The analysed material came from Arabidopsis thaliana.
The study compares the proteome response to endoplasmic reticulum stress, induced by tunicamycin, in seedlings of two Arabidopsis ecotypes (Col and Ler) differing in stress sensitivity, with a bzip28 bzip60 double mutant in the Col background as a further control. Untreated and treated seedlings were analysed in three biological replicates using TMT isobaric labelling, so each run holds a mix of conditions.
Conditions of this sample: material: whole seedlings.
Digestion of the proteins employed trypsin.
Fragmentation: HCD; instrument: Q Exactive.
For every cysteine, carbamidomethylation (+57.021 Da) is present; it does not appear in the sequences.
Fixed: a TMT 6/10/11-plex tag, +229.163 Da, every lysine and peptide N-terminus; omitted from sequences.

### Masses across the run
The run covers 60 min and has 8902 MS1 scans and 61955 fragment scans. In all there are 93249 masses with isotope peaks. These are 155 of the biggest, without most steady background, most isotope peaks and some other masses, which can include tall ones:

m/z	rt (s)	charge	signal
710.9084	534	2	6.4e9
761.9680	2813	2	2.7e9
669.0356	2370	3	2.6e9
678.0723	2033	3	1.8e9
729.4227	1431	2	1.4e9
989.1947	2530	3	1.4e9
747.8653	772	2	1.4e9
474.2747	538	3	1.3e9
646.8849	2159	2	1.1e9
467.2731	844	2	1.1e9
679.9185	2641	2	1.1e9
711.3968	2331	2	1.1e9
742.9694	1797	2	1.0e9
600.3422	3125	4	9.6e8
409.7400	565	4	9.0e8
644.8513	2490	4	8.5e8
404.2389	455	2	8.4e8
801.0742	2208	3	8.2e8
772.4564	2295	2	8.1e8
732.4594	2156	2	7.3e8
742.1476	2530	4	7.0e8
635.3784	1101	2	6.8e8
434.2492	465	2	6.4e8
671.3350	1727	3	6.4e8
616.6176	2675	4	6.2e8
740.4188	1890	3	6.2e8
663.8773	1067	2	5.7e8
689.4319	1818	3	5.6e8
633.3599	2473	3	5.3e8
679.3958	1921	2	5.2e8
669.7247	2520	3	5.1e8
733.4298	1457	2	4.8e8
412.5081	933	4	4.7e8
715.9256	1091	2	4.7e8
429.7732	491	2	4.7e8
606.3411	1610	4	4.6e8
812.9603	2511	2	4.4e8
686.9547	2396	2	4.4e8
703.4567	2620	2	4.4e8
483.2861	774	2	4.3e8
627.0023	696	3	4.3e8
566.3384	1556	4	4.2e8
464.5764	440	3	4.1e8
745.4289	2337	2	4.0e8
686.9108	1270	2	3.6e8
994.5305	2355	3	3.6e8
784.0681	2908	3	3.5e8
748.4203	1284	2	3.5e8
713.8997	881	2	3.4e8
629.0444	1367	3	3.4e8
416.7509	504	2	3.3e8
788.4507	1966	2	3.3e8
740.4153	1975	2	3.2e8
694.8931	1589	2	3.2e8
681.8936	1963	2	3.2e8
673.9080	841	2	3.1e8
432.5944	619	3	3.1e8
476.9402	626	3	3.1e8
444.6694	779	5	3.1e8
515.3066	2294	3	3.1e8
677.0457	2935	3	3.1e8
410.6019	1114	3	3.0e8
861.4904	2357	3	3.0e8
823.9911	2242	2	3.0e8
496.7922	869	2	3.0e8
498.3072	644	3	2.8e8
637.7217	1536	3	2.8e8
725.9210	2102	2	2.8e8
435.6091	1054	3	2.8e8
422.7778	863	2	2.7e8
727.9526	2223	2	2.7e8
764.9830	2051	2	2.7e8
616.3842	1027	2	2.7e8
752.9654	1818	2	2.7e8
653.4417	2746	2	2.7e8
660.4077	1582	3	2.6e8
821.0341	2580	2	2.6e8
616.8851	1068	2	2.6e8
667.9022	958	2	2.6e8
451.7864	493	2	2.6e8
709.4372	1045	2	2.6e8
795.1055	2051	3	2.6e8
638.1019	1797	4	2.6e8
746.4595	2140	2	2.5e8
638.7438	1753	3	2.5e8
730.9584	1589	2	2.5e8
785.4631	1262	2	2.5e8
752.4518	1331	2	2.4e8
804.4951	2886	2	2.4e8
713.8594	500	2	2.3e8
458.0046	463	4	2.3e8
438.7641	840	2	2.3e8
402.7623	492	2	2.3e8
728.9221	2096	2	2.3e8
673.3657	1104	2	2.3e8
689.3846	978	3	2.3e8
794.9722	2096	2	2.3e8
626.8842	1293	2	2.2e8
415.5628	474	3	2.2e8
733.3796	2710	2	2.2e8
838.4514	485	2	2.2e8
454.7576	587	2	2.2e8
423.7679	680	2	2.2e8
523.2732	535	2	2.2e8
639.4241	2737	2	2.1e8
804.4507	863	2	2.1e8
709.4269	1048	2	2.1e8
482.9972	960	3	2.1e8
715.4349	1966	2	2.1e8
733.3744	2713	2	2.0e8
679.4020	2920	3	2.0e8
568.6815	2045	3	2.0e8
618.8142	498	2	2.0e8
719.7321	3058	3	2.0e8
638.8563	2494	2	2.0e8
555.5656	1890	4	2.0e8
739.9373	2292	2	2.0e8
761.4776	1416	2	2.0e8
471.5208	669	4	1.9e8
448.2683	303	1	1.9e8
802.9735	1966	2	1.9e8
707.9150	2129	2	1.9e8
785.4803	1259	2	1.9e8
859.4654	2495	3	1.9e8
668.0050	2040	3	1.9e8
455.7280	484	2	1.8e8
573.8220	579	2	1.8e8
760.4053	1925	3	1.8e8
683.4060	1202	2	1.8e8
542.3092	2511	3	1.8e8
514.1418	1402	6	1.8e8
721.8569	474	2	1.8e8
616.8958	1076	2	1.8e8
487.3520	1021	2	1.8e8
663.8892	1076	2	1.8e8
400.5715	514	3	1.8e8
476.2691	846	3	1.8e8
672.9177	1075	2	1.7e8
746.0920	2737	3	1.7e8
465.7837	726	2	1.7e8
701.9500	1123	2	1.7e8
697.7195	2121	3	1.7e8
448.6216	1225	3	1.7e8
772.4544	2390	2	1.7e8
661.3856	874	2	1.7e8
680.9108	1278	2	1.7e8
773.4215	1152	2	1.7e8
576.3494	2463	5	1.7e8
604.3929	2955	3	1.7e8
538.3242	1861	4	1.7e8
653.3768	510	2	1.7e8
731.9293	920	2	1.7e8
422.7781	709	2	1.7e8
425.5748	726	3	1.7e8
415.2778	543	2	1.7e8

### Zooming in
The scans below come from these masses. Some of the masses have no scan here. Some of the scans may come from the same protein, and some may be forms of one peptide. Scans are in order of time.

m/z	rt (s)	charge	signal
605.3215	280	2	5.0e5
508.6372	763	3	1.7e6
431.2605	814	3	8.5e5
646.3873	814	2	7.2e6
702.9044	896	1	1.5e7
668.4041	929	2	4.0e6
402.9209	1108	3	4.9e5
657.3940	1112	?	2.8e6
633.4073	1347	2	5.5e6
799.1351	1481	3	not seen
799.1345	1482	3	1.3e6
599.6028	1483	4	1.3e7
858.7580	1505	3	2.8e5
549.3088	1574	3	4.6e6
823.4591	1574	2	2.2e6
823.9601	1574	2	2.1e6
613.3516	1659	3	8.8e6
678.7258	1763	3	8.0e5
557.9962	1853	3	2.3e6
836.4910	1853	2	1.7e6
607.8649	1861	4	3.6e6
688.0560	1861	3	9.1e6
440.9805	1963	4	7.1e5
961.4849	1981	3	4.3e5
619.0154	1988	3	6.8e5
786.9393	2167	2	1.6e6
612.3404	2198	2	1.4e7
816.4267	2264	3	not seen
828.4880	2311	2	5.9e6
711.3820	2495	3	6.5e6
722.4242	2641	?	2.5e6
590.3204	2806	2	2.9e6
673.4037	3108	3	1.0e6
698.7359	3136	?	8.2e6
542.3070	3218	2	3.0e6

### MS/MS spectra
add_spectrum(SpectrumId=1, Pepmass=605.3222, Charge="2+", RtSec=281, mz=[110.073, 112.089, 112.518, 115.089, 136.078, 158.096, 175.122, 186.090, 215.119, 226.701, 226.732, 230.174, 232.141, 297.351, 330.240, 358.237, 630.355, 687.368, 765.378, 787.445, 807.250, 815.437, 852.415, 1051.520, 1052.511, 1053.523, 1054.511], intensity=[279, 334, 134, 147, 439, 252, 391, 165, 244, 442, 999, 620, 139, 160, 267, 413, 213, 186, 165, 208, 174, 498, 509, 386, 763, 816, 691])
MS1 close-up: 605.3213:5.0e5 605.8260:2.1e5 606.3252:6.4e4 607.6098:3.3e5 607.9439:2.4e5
Candidate: QSGGAGQYGR
Certainty: secure
Peaks accounted for: 112.089 = imm(R-17), 136.078 = imm(Y), 158.096 = y1-17, 175.122 = y1, 186.090 = int. GGA, 215.119 = y2-17, 230.174 = tag ion, 232.141 = y2, 330.240 = a1, 358.237 = b1, 630.355 = b5, 687.368 = b6, 765.378 = y8, 787.445 = a7, 815.437 = b7, 852.415 = y9

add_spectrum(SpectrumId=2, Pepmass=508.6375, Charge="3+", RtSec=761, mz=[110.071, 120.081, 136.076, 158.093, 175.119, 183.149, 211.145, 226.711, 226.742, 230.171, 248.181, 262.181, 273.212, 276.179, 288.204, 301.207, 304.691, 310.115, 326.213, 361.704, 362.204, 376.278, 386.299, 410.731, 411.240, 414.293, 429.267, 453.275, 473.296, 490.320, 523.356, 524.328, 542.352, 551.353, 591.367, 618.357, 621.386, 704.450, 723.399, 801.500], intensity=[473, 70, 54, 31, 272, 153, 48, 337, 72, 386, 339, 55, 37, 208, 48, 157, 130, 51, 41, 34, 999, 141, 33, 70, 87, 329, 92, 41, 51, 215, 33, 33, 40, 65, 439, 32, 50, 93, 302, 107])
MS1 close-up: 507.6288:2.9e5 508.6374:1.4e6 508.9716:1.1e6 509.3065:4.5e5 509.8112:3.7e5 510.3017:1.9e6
Candidate: AIHGDPLTNK
Certainty: probable
Peaks accounted for: 110.071 = imm(H), 183.149 = int. PL-28, 211.145 = int. PL, 230.171 = tag ion, 273.212 = a1, 276.179 = b3^2, 301.207 = b1, 304.691 = b4^2, 310.115 = int. HGD, 362.204 = b5^2, 376.278 = y1, 386.299 = a2, 410.731 = b6^2, 414.293 = b2, 473.296 = y2-17, 490.320 = y2, 523.356 = a3, 551.353 = b3, 591.367 = y3, 704.450 = y4, 723.399 = b5, 801.500 = y5

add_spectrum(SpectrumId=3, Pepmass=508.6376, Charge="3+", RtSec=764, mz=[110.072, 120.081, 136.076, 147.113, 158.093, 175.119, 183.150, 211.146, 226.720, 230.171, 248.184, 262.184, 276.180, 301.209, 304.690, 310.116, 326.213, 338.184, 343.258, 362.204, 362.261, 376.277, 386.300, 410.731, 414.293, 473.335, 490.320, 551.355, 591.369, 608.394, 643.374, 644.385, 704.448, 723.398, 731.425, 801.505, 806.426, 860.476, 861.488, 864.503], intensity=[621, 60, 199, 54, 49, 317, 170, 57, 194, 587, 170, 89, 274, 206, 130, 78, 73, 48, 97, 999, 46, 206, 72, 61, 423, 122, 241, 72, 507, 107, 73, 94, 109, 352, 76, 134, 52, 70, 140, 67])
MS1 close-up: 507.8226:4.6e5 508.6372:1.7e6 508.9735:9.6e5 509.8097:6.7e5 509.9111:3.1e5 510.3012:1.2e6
Same precursor as scan 2 and at about the same time. Recurring here: scan 2's b5, b5^2, b6^2, y1, y2, y3, y4 and y5.
Candidate: AIHGDPLTNK
Certainty: probable
Peaks accounted for: 110.072 = imm(H), 183.150 = int. PL-28, 211.146 = int. PL, 230.171 = tag ion, 276.180 = b3^2, 301.209 = b1, 304.690 = b4^2, 310.116 = int. HGD, 362.204 = b5^2, 376.277 = y1, 386.300 = a2, 410.731 = b6^2, 414.293 = b2, 490.320 = y2, 551.355 = b3, 591.369 = y3, 704.448 = y4, 723.398 = b5, 801.505 = y5

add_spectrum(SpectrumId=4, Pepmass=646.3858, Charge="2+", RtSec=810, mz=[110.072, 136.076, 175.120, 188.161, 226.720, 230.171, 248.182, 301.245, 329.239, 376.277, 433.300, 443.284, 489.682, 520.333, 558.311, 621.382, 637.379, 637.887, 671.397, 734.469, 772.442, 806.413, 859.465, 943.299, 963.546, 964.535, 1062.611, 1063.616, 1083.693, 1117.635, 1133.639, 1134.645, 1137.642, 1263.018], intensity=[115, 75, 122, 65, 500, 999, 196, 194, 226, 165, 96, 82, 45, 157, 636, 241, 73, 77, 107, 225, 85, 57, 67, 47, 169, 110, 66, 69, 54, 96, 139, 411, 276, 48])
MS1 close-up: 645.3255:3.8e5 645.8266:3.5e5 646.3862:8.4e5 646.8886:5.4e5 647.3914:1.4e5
Candidate: VNDITSGK
Certainty: probable
Peaks accounted for: 230.171 = tag ion, 301.245 = a1, 329.239 = b1, 376.277 = y1, 433.300 = y2, 443.284 = b2, 520.333 = y3, 558.311 = b3, 621.382 = y4, 637.379 = parent-18^2, 637.887 = parent-18^2 13C, 671.397 = b4, 734.469 = y5, 772.442 = b5, 859.465 = b6, 963.546 = y7, 964.535 = y7 13C

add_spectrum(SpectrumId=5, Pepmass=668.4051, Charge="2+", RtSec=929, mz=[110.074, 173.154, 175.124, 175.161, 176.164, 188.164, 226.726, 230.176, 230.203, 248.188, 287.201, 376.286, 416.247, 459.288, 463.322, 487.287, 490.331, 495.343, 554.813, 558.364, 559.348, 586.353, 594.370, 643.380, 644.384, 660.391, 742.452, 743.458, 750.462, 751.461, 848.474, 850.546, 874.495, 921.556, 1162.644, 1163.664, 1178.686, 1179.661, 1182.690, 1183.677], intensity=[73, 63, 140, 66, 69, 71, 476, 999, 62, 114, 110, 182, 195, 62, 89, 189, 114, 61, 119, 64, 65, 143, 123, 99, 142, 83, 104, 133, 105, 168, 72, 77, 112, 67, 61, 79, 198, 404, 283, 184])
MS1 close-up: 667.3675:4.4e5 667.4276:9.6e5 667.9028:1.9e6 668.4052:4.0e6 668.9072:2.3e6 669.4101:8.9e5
Candidate: GEAVGVMSK
Certainty: secure
Peaks accounted for: 230.176 = tag ion, 287.201 = b1, 376.286 = y1, 416.247 = b2, 459.288 = a3, 463.322 = y2, 487.287 = b3, 558.364 = a4, 586.353 = b4, 594.370 = y3, 643.380 = b5, 742.452 = b6, 750.462 = y5

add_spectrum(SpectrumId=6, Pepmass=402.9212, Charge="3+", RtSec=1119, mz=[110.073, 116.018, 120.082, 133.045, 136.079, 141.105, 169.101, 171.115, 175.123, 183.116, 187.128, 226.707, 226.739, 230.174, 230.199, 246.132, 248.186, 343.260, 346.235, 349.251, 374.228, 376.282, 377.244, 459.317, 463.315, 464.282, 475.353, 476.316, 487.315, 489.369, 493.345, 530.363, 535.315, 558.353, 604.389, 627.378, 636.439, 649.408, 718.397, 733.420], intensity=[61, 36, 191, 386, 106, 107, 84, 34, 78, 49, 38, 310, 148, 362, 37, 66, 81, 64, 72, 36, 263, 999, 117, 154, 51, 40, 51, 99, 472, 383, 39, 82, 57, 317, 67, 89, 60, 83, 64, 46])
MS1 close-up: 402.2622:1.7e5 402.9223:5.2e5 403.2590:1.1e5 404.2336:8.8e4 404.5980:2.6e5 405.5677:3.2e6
Candidate: GSLACLK
Certainty: probable
Peaks accounted for: 133.045 = imm(C(cam)), 230.174 = tag ion, 346.235 = a2, 374.228 = b2, 376.282 = y1, 459.317 = a3, 487.315 = b3, 489.369 = y2, 530.363 = a4, 558.353 = b4, 649.408 = y3, 718.397 = b5

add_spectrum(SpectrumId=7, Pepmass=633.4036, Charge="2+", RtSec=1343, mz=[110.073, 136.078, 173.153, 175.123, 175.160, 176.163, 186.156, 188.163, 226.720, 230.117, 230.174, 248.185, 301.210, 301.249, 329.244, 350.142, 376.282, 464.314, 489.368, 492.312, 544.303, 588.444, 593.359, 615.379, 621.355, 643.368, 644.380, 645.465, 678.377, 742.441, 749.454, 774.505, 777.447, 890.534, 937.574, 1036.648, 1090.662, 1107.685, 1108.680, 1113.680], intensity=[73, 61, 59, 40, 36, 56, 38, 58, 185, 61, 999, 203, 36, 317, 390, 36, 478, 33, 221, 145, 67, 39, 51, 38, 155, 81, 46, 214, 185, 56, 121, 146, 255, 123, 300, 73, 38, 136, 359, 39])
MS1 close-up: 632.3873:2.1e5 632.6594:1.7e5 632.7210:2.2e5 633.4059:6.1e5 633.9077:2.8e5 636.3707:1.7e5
Candidate: VYEGVIK
Certainty: secure
Peaks accounted for: 136.078 = imm(Y), 230.174 = tag ion, 301.249 = a1, 329.244 = b1, 350.142 = int. YEG, 376.282 = y1, 464.314 = a2, 489.368 = y2, 492.312 = b2, 588.444 = y3, 593.359 = a3, 621.355 = b3, 645.465 = y4, 678.377 = b4, 749.454 = a5, 774.505 = y5, 777.447 = b5, 890.534 = b6, 937.574 = y6

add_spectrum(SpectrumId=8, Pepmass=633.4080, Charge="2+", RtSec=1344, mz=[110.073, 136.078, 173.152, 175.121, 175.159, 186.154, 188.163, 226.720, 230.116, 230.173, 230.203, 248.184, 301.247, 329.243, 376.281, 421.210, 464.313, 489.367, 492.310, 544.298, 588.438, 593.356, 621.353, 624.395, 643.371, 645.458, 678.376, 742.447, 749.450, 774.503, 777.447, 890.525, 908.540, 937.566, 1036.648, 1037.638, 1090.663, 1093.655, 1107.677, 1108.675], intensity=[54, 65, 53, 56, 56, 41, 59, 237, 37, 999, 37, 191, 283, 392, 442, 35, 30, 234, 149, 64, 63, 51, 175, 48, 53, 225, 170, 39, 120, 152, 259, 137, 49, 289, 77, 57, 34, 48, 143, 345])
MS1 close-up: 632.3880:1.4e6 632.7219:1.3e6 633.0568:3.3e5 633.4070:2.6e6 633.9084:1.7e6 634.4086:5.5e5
The same precursor as scan 7 and at about the same time. The peaks in common include scan 7's b5, b6, y1, y2, y3, y4, y5 and y6.
Candidate: VYEGVIK
Certainty: secure
Peaks accounted for: 136.078 = imm(Y), 230.173 = tag ion, 301.247 = a1, 329.243 = b1, 376.281 = y1, 464.313 = a2, 489.367 = y2, 492.310 = b2, 588.438 = y3, 593.356 = a3, 621.353 = b3, 624.395 = parent-18^2, 645.458 = y4, 678.376 = b4, 749.450 = a5, 774.503 = y5, 777.447 = b5, 890.525 = b6, 937.566 = y6

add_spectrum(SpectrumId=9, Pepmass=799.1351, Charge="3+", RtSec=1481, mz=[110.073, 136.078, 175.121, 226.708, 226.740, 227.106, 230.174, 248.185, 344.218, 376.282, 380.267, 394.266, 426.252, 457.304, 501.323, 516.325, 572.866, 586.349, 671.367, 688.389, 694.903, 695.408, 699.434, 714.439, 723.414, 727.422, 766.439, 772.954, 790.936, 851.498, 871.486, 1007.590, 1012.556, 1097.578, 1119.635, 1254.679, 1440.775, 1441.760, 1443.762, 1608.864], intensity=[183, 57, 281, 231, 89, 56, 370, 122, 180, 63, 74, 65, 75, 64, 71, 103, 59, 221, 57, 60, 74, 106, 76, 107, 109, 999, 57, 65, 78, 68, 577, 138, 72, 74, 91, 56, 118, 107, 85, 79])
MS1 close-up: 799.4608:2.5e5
Candidate: EAKPFIEDGVHAQNLIR
Certainty: secure
Peaks accounted for: 110.073 = imm(H), 175.121 = y1, 230.174 = tag ion, 394.266 = b3^2, 426.252 = y7^2, 516.325 = b5^2, 572.866 = b6^2, 694.903 = b8^2, 695.408 = b8^2 13C, 714.439 = y6, 723.414 = b9^2, 772.954 = b10^2, 851.498 = y7, 1007.590 = y9, 1608.864 = y14
Likely co-fragmented peptide: NLEIGDPEVQVR [z=2] - 457.304 = b2, 501.323 = y4, 586.349 = b3, 699.434 = b4, 727.422 = y6, 871.486 = b6, 1012.556 = y9, 1097.578 = b8, 1254.679 = y11

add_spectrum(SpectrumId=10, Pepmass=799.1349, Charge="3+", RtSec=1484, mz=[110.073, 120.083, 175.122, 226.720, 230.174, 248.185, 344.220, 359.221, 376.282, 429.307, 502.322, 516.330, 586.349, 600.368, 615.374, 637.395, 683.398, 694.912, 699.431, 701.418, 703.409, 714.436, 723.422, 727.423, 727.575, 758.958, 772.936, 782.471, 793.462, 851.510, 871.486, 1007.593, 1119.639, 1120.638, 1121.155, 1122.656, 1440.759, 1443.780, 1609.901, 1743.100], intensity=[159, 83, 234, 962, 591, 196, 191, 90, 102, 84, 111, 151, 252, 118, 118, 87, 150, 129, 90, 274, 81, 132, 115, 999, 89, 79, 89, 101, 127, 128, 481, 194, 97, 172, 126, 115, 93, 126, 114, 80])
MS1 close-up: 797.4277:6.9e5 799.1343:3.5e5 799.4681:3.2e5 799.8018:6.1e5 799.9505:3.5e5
Same precursor as scan 9 and at about the same time. The peaks in common include that scan's b5^2, b8^2, b9^2, y1, y6, y7 and y9.
Candidate: EAKPFIEDGVHAQNLIR
Certainty: secure
Peaks accounted for: 110.073 = imm(H), 120.083 = imm(F), 175.122 = y1, 230.174 = tag ion, 359.221 = b1, 516.330 = b5^2, 637.395 = b7^2, 694.912 = b8^2, 714.436 = y6, 723.422 = b9^2, 793.462 = parent-17^3, 851.510 = y7, 1007.593 = y9
Likely co-fragmented peptide: NLEIGDPEVQVR [z=2] - 586.349 = b3, 699.431 = b4, 727.423 = y6, 871.486 = b6

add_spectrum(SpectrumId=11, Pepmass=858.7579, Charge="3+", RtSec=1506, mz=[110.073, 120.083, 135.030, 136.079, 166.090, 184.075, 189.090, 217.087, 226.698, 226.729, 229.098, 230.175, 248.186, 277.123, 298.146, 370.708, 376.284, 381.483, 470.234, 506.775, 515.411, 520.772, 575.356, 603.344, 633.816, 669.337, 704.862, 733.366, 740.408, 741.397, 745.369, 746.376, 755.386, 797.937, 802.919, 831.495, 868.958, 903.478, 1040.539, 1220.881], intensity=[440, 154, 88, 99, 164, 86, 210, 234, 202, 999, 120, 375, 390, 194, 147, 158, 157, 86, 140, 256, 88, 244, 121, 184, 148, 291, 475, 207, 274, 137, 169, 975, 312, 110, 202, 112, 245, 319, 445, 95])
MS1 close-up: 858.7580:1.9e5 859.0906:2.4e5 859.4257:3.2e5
Candidate: EMIHYHPEAATINNNEVSEF
Certainty: secure
Peaks accounted for: 110.073 = imm(H), 120.083 = imm(F), 136.079 = imm(Y), 166.090 = y1, 189.090 = int. SE-28, 217.087 = int. SE, 229.098 = int. NN, 230.175 = tag ion, 277.123 = y2-18, 298.146 = int. PEA, 370.708 = b4^2, 470.234 = int. PEAAT, 520.772 = b6^2, 575.356 = a3, 603.344 = b3, 669.337 = b9^2, 704.862 = b10^2, 740.408 = b4, 746.376 = b11-18^2, 755.386 = b11^2, 802.919 = b12-18^2, 868.958 = b13^2, 903.478 = b5, 1040.539 = b6

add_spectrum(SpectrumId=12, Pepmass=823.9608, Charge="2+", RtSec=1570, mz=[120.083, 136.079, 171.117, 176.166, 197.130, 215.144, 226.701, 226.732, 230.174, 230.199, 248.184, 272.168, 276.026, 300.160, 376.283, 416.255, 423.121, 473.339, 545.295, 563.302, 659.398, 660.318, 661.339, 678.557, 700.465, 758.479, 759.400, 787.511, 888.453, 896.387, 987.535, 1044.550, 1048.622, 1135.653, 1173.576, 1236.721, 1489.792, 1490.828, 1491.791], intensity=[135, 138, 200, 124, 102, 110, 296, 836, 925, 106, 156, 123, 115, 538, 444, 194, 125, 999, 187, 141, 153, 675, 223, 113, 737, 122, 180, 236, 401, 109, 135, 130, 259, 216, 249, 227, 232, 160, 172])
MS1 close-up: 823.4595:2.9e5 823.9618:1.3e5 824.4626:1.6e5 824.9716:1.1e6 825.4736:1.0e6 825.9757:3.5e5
Candidate: WEDVEVGEPK at M+1
Certainty: secure
Peaks accounted for: 230.174 = tag ion, 376.283 = y1, 416.255 = b1, 473.339 = y2, 545.295 = b2, 659.398 = y4, 660.318 = b3, 758.479 = y5, 759.400 = b4, 888.453 = b5, 987.535 = b6, 1044.550 = b7, 1173.576 = b8

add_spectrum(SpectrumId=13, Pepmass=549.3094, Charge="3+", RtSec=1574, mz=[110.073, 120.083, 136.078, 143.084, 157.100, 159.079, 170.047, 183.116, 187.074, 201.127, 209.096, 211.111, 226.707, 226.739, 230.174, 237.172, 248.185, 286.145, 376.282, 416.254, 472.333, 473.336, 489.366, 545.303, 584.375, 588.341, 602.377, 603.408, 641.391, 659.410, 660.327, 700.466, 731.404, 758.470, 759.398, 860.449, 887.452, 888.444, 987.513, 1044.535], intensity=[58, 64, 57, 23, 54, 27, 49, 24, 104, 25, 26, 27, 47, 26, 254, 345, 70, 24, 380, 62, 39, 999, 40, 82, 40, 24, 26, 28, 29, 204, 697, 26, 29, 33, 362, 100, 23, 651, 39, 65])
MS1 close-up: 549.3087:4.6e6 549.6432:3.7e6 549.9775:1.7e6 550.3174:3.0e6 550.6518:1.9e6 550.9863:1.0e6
Candidate: WEDVEVGEPK
Certainty: secure
Peaks accounted for: 157.100 = int. VG, 159.079 = int. GE-28, 187.074 = int. GE, 230.174 = tag ion, 237.172 = y2^2, 286.145 = int. EVG, 376.282 = y1, 416.254 = b1, 473.336 = y2, 545.303 = b2, 584.375 = y3-18, 602.377 = y3, 641.391 = y4-18, 659.410 = y4, 660.327 = b3, 731.404 = a4, 758.470 = y5, 759.398 = b4, 860.449 = a5, 888.444 = b5, 987.513 = b6, 1044.535 = b7

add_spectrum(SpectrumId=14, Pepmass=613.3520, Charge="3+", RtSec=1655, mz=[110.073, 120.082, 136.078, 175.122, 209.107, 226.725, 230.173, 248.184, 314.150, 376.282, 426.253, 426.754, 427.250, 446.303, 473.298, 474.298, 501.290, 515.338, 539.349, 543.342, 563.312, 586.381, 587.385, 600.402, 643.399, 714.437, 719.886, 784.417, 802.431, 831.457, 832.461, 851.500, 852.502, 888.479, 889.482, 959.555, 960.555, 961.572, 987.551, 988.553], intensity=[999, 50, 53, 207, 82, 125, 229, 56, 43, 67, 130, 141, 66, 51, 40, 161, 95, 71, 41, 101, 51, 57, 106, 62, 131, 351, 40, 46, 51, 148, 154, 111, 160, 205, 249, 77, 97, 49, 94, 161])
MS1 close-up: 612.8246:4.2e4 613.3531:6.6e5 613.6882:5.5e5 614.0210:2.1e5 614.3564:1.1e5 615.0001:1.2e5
Compared with scan 10, this peptide measures about 557.35 Da lighter. Recurring here: that scan's y1, y6 and y7.
Candidate: PFIEDGVHAQNLIR
Certainty: secure
Peaks accounted for: 110.073 = imm(H), 120.082 = imm(F), 175.122 = y1, 209.107 = int. HA, 230.173 = tag ion, 314.150 = int. AQN, 426.253 = y7^2, 426.754 = y7^2 13C, 427.250 = y7^2 13C2, 446.303 = a2, 474.298 = b2, 515.338 = y4, 587.385 = b3, 643.399 = y5, 714.437 = y6, 831.457 = b5, 832.461 = b13^2, 851.500 = y7, 888.479 = b6, 959.555 = a7, 987.551 = b7

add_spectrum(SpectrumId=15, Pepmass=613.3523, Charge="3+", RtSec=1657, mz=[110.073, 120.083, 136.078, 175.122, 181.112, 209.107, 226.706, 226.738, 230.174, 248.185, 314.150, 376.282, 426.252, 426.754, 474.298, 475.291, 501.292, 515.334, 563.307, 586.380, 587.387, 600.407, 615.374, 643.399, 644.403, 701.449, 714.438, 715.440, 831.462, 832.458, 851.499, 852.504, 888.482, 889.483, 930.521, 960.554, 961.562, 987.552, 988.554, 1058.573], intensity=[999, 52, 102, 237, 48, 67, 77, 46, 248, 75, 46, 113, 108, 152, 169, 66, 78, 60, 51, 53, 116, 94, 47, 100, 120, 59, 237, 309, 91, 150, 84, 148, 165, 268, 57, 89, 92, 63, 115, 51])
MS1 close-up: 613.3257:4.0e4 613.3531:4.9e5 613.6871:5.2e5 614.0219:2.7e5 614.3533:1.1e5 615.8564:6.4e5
Same precursor as scan 14 and at about the same time. Recurring here: scan 14's b7, b13^2, y1, y4, y5, y6, y7 and y7^2.
Candidate: PFIEDGVHAQNLIR
Certainty: secure
Peaks accounted for: 110.073 = imm(H), 120.083 = imm(F), 175.122 = y1, 181.112 = int. HA-28, 209.107 = int. HA, 230.174 = tag ion, 314.150 = int. AQN, 426.252 = y7^2, 474.298 = b2, 515.334 = y4, 587.387 = b3, 643.399 = y5, 714.438 = y6, 831.462 = b5, 832.458 = b13^2, 851.499 = y7, 888.482 = b6, 987.552 = b7

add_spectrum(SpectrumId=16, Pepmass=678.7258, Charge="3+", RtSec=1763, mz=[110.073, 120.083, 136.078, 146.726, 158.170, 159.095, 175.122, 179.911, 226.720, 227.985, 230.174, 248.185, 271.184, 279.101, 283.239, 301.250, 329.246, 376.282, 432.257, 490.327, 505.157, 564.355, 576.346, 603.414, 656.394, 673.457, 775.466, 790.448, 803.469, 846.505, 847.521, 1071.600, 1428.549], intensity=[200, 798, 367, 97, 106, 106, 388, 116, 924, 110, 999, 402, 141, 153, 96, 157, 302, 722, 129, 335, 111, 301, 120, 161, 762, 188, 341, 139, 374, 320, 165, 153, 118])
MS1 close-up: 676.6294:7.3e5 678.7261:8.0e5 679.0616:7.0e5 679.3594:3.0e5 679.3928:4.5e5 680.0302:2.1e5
Candidate: VPTEFQGTVAGDINK
Certainty: secure
Peaks accounted for: 120.083 = imm(F), 230.174 = tag ion, 301.250 = a1, 329.246 = b1, 376.282 = y1, 490.327 = y2, 603.414 = y3, 656.394 = b4, 775.466 = y5, 803.469 = b5, 846.505 = y6, 847.521 = y6 13C

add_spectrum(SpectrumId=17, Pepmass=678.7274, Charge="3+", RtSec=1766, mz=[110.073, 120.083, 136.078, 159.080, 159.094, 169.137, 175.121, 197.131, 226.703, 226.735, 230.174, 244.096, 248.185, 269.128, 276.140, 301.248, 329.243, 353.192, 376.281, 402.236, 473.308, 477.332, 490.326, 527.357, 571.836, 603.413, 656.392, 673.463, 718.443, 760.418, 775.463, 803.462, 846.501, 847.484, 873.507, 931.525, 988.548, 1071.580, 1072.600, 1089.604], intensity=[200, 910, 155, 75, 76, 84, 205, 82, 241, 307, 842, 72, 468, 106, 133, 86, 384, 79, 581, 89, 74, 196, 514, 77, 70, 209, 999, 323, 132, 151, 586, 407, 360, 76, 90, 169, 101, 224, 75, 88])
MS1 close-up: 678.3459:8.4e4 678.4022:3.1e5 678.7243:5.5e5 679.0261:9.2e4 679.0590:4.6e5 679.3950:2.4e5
Same precursor as scan 16 and at about the same time. The peaks in common include that scan's b1, b4, b5, y1, y2, y3, y5 and y6.
Candidate: VPTEFQGTVAGDINK
Certainty: secure
Peaks accounted for: 120.083 = imm(F), 159.080 = int. GT, 230.174 = tag ion, 244.096 = int. AGD, 276.140 = int. FQ, 301.248 = a1, 329.243 = b1, 376.281 = y1, 490.326 = y2, 603.413 = y3, 656.392 = b4, 718.443 = y4, 775.463 = y5, 803.462 = b5, 846.501 = y6, 931.525 = b6, 988.548 = b7, 1071.580 = b8-18, 1072.600 = b8-18 13C, 1089.604 = b8

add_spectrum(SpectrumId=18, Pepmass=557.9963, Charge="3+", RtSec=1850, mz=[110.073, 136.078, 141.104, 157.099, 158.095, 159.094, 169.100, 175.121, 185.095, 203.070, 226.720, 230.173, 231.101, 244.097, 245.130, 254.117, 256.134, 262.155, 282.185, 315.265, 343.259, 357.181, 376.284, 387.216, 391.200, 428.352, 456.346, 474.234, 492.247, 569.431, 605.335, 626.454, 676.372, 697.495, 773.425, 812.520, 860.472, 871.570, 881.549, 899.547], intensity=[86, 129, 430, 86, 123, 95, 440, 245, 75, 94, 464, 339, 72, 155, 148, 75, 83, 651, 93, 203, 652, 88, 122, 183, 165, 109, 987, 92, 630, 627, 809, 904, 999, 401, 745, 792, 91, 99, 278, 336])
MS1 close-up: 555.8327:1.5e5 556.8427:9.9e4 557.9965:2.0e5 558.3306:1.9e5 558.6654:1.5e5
Candidate: LILGADSPAITESR
Certainty: secure
Peaks accounted for: 141.104 = int. PA-28, 157.099 = int. SP-28, 158.095 = y1-17, 169.100 = int. PA, 175.121 = y1, 185.095 = int. SP, 203.070 = int. DS, 230.173 = tag ion, 231.101 = int. TE, 244.097 = int. GAD, 245.130 = y2-17, 256.134 = int. SPA, 262.155 = y2, 282.185 = int. PAI, 315.265 = a1, 343.259 = b1, 357.181 = int. LGAD, 387.216 = y7^2, 391.200 = y3, 428.352 = a2, 456.346 = b2, 474.234 = y4-18, 492.247 = y4, 569.431 = b3, 605.335 = y5, 626.454 = b4, 676.372 = y6, 697.495 = b5, 773.425 = y7, 812.520 = b6, 871.570 = a7, 881.549 = b7-18, 899.547 = b7

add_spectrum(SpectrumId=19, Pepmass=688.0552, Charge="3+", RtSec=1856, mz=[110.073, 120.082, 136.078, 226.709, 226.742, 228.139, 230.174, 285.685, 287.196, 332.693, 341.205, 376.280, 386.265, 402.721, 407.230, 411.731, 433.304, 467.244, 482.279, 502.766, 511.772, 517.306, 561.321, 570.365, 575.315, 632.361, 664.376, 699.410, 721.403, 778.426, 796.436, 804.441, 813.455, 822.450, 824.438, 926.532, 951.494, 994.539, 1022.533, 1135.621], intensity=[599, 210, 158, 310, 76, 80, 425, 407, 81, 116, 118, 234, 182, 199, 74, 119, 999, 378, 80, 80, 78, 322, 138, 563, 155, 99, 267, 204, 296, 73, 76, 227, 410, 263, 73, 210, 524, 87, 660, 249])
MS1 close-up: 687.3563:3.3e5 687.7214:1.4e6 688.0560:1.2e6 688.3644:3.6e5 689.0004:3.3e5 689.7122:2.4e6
Candidate: no reliable match
Seems to contain ions of: GVMFGTEALLNEHGK [z=3] - 376.280 = y1, 386.265 = b2, 433.304 = y2, 517.306 = b3, 570.365 = y3, 664.376 = b4, 822.450 = b6, 926.532 = y6, 951.494 = b7

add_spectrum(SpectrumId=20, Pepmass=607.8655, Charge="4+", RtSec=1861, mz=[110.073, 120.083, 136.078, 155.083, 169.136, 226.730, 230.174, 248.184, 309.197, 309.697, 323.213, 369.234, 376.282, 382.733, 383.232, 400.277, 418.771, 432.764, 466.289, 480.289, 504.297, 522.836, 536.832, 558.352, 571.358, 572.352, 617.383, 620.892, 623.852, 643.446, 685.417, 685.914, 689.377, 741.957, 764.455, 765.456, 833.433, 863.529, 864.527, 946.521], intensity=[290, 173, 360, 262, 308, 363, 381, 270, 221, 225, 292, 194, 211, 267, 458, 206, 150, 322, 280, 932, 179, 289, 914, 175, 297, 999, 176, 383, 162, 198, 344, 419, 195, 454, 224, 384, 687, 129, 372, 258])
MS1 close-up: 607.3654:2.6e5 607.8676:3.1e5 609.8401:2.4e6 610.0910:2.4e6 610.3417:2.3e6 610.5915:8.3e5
Candidate: LSGSDSGIIEVNLDRPVAK
Certainty: secure
Peaks accounted for: 230.174 = tag ion, 376.282 = y1, 400.277 = y5^2, 571.358 = y8^2, 620.892 = y9^2, 643.446 = y4, 685.417 = y10^2, 685.914 = y10^2 13C, 689.377 = b5, 741.957 = y11^2, 833.433 = b7, 946.521 = b8

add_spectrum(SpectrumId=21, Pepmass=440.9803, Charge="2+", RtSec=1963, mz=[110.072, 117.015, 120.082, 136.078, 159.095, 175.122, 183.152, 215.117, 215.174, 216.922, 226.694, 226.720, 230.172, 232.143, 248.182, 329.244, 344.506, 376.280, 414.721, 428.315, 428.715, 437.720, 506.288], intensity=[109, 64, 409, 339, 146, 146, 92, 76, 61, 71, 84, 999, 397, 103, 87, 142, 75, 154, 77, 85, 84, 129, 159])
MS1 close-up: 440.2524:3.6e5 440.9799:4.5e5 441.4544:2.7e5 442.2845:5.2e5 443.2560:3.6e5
Candidate: no confident match

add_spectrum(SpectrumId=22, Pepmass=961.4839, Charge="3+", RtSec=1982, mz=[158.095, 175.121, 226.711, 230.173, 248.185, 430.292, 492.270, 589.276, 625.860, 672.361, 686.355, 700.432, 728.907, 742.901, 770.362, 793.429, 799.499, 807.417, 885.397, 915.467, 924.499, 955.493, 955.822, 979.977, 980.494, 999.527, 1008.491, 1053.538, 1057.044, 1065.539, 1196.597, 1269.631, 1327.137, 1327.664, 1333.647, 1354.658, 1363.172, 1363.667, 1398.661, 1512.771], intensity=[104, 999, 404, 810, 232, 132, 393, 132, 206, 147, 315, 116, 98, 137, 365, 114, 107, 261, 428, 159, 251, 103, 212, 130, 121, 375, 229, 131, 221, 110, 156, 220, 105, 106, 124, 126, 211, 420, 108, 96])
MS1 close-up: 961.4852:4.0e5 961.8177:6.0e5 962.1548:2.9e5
Candidate: FDYDDKEIESEEGLSTLYDR
Certainty: secure
Peaks accounted for: 158.095 = y1-17, 175.121 = y1, 230.173 = tag ion, 492.270 = b2, 686.355 = b7^2, 742.901 = b8^2, 770.362 = b4, 807.417 = b9^2, 885.397 = b5, 915.467 = b11^2, 924.499 = y8, 955.493 = parent-18^3, 955.822 = parent-17^3, 979.977 = b12^2, 980.494 = b12^2 13C, 999.527 = y15^2, 1008.491 = b13^2, 1053.538 = y9, 1057.044 = y16^2, 1269.631 = y11, 1354.658 = b19^2, 1398.661 = y12

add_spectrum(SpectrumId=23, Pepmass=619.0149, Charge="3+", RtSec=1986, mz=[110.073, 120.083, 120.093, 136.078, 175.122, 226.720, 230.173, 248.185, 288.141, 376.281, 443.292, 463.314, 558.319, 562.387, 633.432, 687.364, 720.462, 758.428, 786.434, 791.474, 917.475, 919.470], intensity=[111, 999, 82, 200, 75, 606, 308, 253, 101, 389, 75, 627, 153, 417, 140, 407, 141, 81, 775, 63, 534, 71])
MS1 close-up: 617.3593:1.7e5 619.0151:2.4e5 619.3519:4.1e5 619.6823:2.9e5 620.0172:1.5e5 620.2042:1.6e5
Candidate: NVDEVMFASAVSK
Certainty: secure
Peaks accounted for: 120.083 = imm(F), 230.173 = tag ion, 376.281 = y1, 443.292 = b2, 463.314 = y2, 558.319 = b3, 562.387 = y3, 633.432 = y4, 687.364 = b4, 720.462 = y5, 758.428 = a5, 786.434 = b5, 791.474 = y6, 917.475 = b6

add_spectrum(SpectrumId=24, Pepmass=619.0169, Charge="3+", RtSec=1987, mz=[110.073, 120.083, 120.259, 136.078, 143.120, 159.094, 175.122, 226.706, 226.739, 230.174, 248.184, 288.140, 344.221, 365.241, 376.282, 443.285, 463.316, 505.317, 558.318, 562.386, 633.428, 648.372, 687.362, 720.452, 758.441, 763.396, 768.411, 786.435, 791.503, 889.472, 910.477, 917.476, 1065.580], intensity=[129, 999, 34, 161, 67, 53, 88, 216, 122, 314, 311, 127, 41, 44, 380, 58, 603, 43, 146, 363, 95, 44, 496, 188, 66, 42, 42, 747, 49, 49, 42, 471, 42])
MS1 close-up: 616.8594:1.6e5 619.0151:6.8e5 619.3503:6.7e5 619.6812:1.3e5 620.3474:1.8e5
Same precursor as scan 23 and at about the same time. Recurring here: scan 23's b4, b5, b6, y1, y2, y3, y4 and y5.
Candidate: NVDEVMFASAVSK
Certainty: secure
Peaks accounted for: 120.083 = imm(F), 230.174 = tag ion, 344.221 = b1, 376.282 = y1, 443.285 = b2, 463.316 = y2, 558.318 = b3, 562.386 = y3, 633.428 = y4, 687.362 = b4, 720.452 = y5, 758.441 = a5, 786.435 = b5, 791.503 = y6, 889.472 = a6, 917.476 = b6

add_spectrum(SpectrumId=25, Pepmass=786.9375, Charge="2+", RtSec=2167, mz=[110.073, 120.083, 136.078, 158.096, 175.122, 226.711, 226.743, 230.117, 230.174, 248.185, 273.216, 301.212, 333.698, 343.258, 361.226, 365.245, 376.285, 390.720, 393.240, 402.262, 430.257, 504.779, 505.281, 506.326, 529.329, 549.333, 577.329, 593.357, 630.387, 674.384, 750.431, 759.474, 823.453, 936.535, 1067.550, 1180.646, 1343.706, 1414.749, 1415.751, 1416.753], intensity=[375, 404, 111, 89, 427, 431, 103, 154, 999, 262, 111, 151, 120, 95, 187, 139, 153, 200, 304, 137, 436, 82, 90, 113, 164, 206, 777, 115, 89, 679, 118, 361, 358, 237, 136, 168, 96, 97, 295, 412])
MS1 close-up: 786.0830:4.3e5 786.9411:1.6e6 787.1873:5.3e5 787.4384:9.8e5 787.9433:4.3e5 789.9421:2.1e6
Candidate: YLSTELFESVR
Certainty: secure
Peaks accounted for: 120.083 = imm(F), 136.078 = imm(Y), 158.096 = y1-17, 175.122 = y1, 230.174 = tag ion, 361.226 = y3, 365.245 = a1, 393.240 = b1, 506.326 = b2, 593.357 = b3, 750.431 = y6, 823.453 = b5, 936.535 = b6, 1067.550 = y9, 1180.646 = y10

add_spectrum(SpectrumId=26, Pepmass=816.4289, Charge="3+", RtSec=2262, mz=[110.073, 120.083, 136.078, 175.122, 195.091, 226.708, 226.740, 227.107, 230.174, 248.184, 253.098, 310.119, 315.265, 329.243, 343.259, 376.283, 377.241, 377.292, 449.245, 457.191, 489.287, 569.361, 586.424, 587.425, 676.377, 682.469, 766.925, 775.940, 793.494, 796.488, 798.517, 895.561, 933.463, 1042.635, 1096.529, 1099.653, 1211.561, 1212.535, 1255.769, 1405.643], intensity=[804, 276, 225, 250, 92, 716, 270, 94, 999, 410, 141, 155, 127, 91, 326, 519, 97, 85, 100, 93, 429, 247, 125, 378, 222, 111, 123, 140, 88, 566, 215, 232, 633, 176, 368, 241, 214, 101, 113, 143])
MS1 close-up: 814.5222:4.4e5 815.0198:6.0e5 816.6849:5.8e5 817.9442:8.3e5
Candidate: LPELNVFGHDYPTMDGSAVR
Certainty: secure
Peaks accounted for: 110.073 = imm(H), 120.083 = imm(F), 136.078 = imm(Y), 175.122 = y1, 195.091 = int. GH, 227.107 = int. PE, 230.174 = tag ion, 253.098 = int. HD, 310.119 = int. GHD, 315.265 = a1, 343.259 = b1, 457.191 = int. FGHD, 489.287 = y5, 569.361 = b3, 676.377 = b10^2, 796.488 = b5, 895.561 = b6, 933.463 = y9, 1042.635 = b7, 1096.529 = y10, 1099.653 = b8, 1211.561 = y11, 1405.643 = y13

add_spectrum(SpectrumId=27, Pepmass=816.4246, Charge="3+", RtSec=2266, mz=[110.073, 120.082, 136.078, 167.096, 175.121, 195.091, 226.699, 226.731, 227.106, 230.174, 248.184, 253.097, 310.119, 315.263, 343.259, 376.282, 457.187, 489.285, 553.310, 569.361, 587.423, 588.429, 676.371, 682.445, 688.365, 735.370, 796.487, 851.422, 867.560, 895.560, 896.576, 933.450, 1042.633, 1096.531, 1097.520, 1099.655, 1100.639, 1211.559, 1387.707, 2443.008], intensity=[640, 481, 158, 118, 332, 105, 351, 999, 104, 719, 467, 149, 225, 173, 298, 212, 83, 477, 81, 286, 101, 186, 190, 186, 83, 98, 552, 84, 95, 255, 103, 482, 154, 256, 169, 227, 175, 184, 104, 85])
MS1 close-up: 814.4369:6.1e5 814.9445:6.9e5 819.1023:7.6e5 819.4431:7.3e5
Same precursor as scan 26 and at about the same time. Shared peaks include that scan's b7, b8, b10^2, y1, y5, y9, y10 and y11.
Candidate: LPELNVFGHDYPTMDGSAVR
Certainty: secure
Peaks accounted for: 110.073 = imm(H), 120.082 = imm(F), 136.078 = imm(Y), 167.096 = int. GH-28, 175.121 = y1, 195.091 = int. GH, 227.106 = int. PE, 230.174 = tag ion, 253.097 = int. HD, 310.119 = int. GHD, 315.263 = a1, 343.259 = b1, 457.187 = int. FGHD, 489.285 = y5, 553.310 = int. PELNV, 569.361 = b3, 676.371 = b10^2, 682.445 = b4, 735.370 = y7, 796.487 = b5, 867.560 = a6, 895.560 = b6, 896.576 = b6 13C, 933.450 = y9, 1042.633 = b7, 1096.531 = y10, 1097.520 = y10 13C, 1099.655 = b8, 1211.559 = y11

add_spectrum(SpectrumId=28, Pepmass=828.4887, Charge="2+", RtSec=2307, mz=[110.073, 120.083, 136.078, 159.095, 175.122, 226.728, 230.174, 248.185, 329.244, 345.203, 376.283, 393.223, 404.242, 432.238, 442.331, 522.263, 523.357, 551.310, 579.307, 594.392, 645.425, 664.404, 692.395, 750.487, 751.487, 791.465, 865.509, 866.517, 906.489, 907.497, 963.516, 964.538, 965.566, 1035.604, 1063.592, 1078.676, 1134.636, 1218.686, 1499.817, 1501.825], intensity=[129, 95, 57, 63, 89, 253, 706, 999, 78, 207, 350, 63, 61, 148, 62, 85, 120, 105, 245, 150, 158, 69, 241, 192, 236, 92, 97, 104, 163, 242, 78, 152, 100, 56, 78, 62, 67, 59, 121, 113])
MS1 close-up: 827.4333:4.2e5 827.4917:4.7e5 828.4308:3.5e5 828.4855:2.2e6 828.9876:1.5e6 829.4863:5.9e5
Candidate: DSFLVDGVAFK
Certainty: secure
Peaks accounted for: 120.083 = imm(F), 230.174 = tag ion, 345.203 = b1, 376.283 = y1, 404.242 = a2, 432.238 = b2, 523.357 = y2, 551.310 = a3, 579.307 = b3, 594.392 = y3, 664.404 = a4, 692.395 = b4, 750.487 = y5, 791.465 = b5, 865.509 = y6, 866.517 = y6 13C, 906.489 = b6, 963.516 = b7

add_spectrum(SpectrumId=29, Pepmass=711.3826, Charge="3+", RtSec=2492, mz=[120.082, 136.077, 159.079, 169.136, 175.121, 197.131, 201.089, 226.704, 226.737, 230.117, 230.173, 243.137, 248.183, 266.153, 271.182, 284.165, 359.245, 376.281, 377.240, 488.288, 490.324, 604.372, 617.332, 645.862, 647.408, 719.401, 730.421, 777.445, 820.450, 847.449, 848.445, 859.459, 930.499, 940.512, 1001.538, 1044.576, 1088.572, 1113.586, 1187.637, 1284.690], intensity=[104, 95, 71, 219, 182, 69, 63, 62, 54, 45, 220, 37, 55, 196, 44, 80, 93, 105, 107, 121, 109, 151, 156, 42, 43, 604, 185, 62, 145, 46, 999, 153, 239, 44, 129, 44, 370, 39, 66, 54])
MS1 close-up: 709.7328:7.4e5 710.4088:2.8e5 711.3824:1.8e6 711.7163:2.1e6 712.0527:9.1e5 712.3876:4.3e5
Candidate: FLNDEPVSAAELEEAIR
Certainty: secure
Peaks accounted for: 120.082 = imm(F), 159.079 = int. SA, 169.136 = int. PV-28, 175.121 = y1, 197.131 = int. PV, 201.089 = int. AE, 230.117 = int. SAA, 230.173 = tag ion, 243.137 = int. EL, 266.153 = int. PVS-18, 271.182 = y2-17, 284.165 = int. PVS, 359.245 = y3, 377.240 = b1, 488.288 = y4, 490.324 = b2, 604.372 = b3, 617.332 = y5, 719.401 = b4, 730.421 = y6, 820.450 = a5, 848.445 = b5, 859.459 = y7, 930.499 = y8, 1001.538 = y9, 1044.576 = b7, 1088.572 = y10, 1113.586 = b8-18, 1187.637 = y11, 1284.690 = y12

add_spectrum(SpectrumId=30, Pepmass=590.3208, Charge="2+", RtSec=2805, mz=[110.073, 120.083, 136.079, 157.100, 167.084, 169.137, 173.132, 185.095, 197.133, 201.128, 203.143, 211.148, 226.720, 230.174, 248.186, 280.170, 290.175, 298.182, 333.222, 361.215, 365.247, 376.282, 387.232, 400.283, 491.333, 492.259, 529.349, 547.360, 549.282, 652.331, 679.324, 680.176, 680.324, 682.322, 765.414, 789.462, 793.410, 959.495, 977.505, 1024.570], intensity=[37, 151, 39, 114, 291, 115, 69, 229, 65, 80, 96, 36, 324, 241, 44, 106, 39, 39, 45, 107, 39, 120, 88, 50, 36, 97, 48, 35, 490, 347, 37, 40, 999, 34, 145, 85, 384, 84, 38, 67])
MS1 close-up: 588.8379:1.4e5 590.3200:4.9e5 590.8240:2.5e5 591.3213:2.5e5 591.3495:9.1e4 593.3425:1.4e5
Candidate: MMGMIPSLA
Certainty: secure
Peaks accounted for: 157.100 = int. PS-28, 167.084 = int. PS-18, 173.132 = int. SL-28, 185.095 = int. PS, 201.128 = int. SL, 203.143 = y2, 211.148 = int. IP, 230.174 = tag ion, 280.170 = int. IPS-18, 290.175 = y3, 298.182 = int. IPS, 333.222 = a1, 361.215 = b1, 387.232 = y4, 492.259 = b2, 549.282 = b3, 652.331 = a4, 680.324 = b4, 765.414 = a5, 793.410 = b5, 959.495 = b7-18, 977.505 = b7

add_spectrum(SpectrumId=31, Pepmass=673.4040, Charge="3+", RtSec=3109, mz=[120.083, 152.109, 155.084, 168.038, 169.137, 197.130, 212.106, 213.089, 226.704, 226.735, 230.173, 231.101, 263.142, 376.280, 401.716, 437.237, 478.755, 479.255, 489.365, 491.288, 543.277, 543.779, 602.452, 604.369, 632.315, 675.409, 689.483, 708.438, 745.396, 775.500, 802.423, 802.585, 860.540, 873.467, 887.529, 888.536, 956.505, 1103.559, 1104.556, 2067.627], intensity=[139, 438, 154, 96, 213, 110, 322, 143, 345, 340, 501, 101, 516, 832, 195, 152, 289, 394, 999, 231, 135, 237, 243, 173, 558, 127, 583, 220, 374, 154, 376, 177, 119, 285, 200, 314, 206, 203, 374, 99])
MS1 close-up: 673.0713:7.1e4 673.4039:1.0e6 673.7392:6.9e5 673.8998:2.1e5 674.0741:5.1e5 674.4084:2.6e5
Candidate: EASDLGATELLSILK
Certainty: secure
Peaks accounted for: 213.089 = int. TE-18, 230.173 = tag ion, 231.101 = int. TE, 376.280 = y1, 489.365 = y2, 602.452 = y3, 632.315 = b4, 689.483 = y4, 745.396 = b5, 802.423 = b6, 873.467 = b7, 956.505 = b8-18, 1103.559 = b9

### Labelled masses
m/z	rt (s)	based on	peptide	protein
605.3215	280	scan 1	QSGGAGQYGR	MEFG2 (or a close relative)
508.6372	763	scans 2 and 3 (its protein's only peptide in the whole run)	AIHGDPLTNK	At1g08580 (Q9FRS7) (rests on one peptide)
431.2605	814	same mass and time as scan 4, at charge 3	VNDITSGK	Probable quinone oxidoreductase (A0A5S9YGR8)
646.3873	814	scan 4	VNDITSGK	Probable quinone oxidoreductase (A0A5S9YGR8)
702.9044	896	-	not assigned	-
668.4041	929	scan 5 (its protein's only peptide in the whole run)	GEAVGVMSK	AT5G66420 protein (Q9FJZ7) (rests on one peptide)
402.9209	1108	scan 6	GSLACLK	Probable quinone oxidoreductase (A0A5S9YGR8)
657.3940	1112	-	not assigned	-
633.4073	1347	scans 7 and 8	VYEGVIK	MEFG2 (or a close relative)
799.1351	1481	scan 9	EAKPFIEDGVHAQNLIR	CCT7
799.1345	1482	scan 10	EAKPFIEDGVHAQNLIR	CCT7
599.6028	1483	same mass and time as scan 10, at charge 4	EAKPFIEDGVHAQNLIR	CCT7
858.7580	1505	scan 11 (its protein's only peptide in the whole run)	EMIHYHPEAATINNNEVSEF	MPK2 (rests on one peptide)
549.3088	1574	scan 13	WEDVEVGEPK	Probable quinone oxidoreductase (A0A5S9YGR8)
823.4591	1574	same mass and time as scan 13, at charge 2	WEDVEVGEPK	Probable quinone oxidoreductase (A0A5S9YGR8)
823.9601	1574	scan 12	WEDVEVGEPK at M+1	Probable quinone oxidoreductase (A0A5S9YGR8)
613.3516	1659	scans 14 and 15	PFIEDGVHAQNLIR	CCT7
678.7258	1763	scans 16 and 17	VPTEFQGTVAGDINK	MEFG2 (or a close relative)
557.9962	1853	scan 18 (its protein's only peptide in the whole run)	LILGADSPAITESR	ASP2 (rests on one peptide)
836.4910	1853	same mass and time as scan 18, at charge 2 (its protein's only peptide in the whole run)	LILGADSPAITESR	ASP2 (rests on one peptide)
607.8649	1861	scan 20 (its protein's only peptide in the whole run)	LSGSDSGIIEVNLDRPVAK	hypothetical protein (A0A654FQ06) (rests on one peptide)
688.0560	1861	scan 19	not assigned	-
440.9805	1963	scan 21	not assigned	-
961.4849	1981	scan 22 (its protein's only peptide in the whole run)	FDYDDKEIESEEGLSTLYDR	CEP2 (rests on one peptide)
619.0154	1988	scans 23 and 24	NVDEVMFASAVSK	hypothetical protein (A0A7G2DUB1)
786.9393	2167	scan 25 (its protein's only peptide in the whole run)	YLSTELFESVR	DES1 (rests on one peptide)
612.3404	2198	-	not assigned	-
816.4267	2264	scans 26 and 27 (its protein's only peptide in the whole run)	LPELNVFGHDYPTMDGSAVR	UGE3 (rests on one peptide)
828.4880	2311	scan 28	DSFLVDGVAFK	CCT7
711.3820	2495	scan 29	FLNDEPVSAAELEEAIR	MEFG2
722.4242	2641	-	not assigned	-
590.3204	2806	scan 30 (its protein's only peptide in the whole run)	MMGMIPSLA	SSU2 (rests on one peptide)
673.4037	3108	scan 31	EASDLGATELLSILK	hypothetical protein (A0A7G2DUB1)
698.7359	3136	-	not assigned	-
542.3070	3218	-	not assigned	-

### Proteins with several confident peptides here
- Scans 1, 7, 8, 16, 17 and 29: 4 peptides of Elongation factor G-2, mitochondrial (MEFG2, F4IW10). These scans cover residues 287-303, 386-392, 554-563 and 668-682 of its 754 residues. 3 of the peptides could also come from a close relative.
- Scans 4, 6, 12 and 13: 3 peptides of Probable quinone oxidoreductase (At5g61510, A0A5S9YGR8). These scans cover residues 100-109, 283-290 and 306-312 of its 406 residues.
- Scans 9, 10, 14, 15 and 28: 3 peptides of T-complex protein 1 subunit eta (CCT7, Q9SF16). These scans cover residues 110-126 and 210-220 of its 557 residues.
- Scans 23, 24 and 31: 2 peptides of hypothetical protein (AT9943_LOCUS1634, A0A7G2DUB1). These scans cover residues 192-206 and 278-290 of its 399 residues.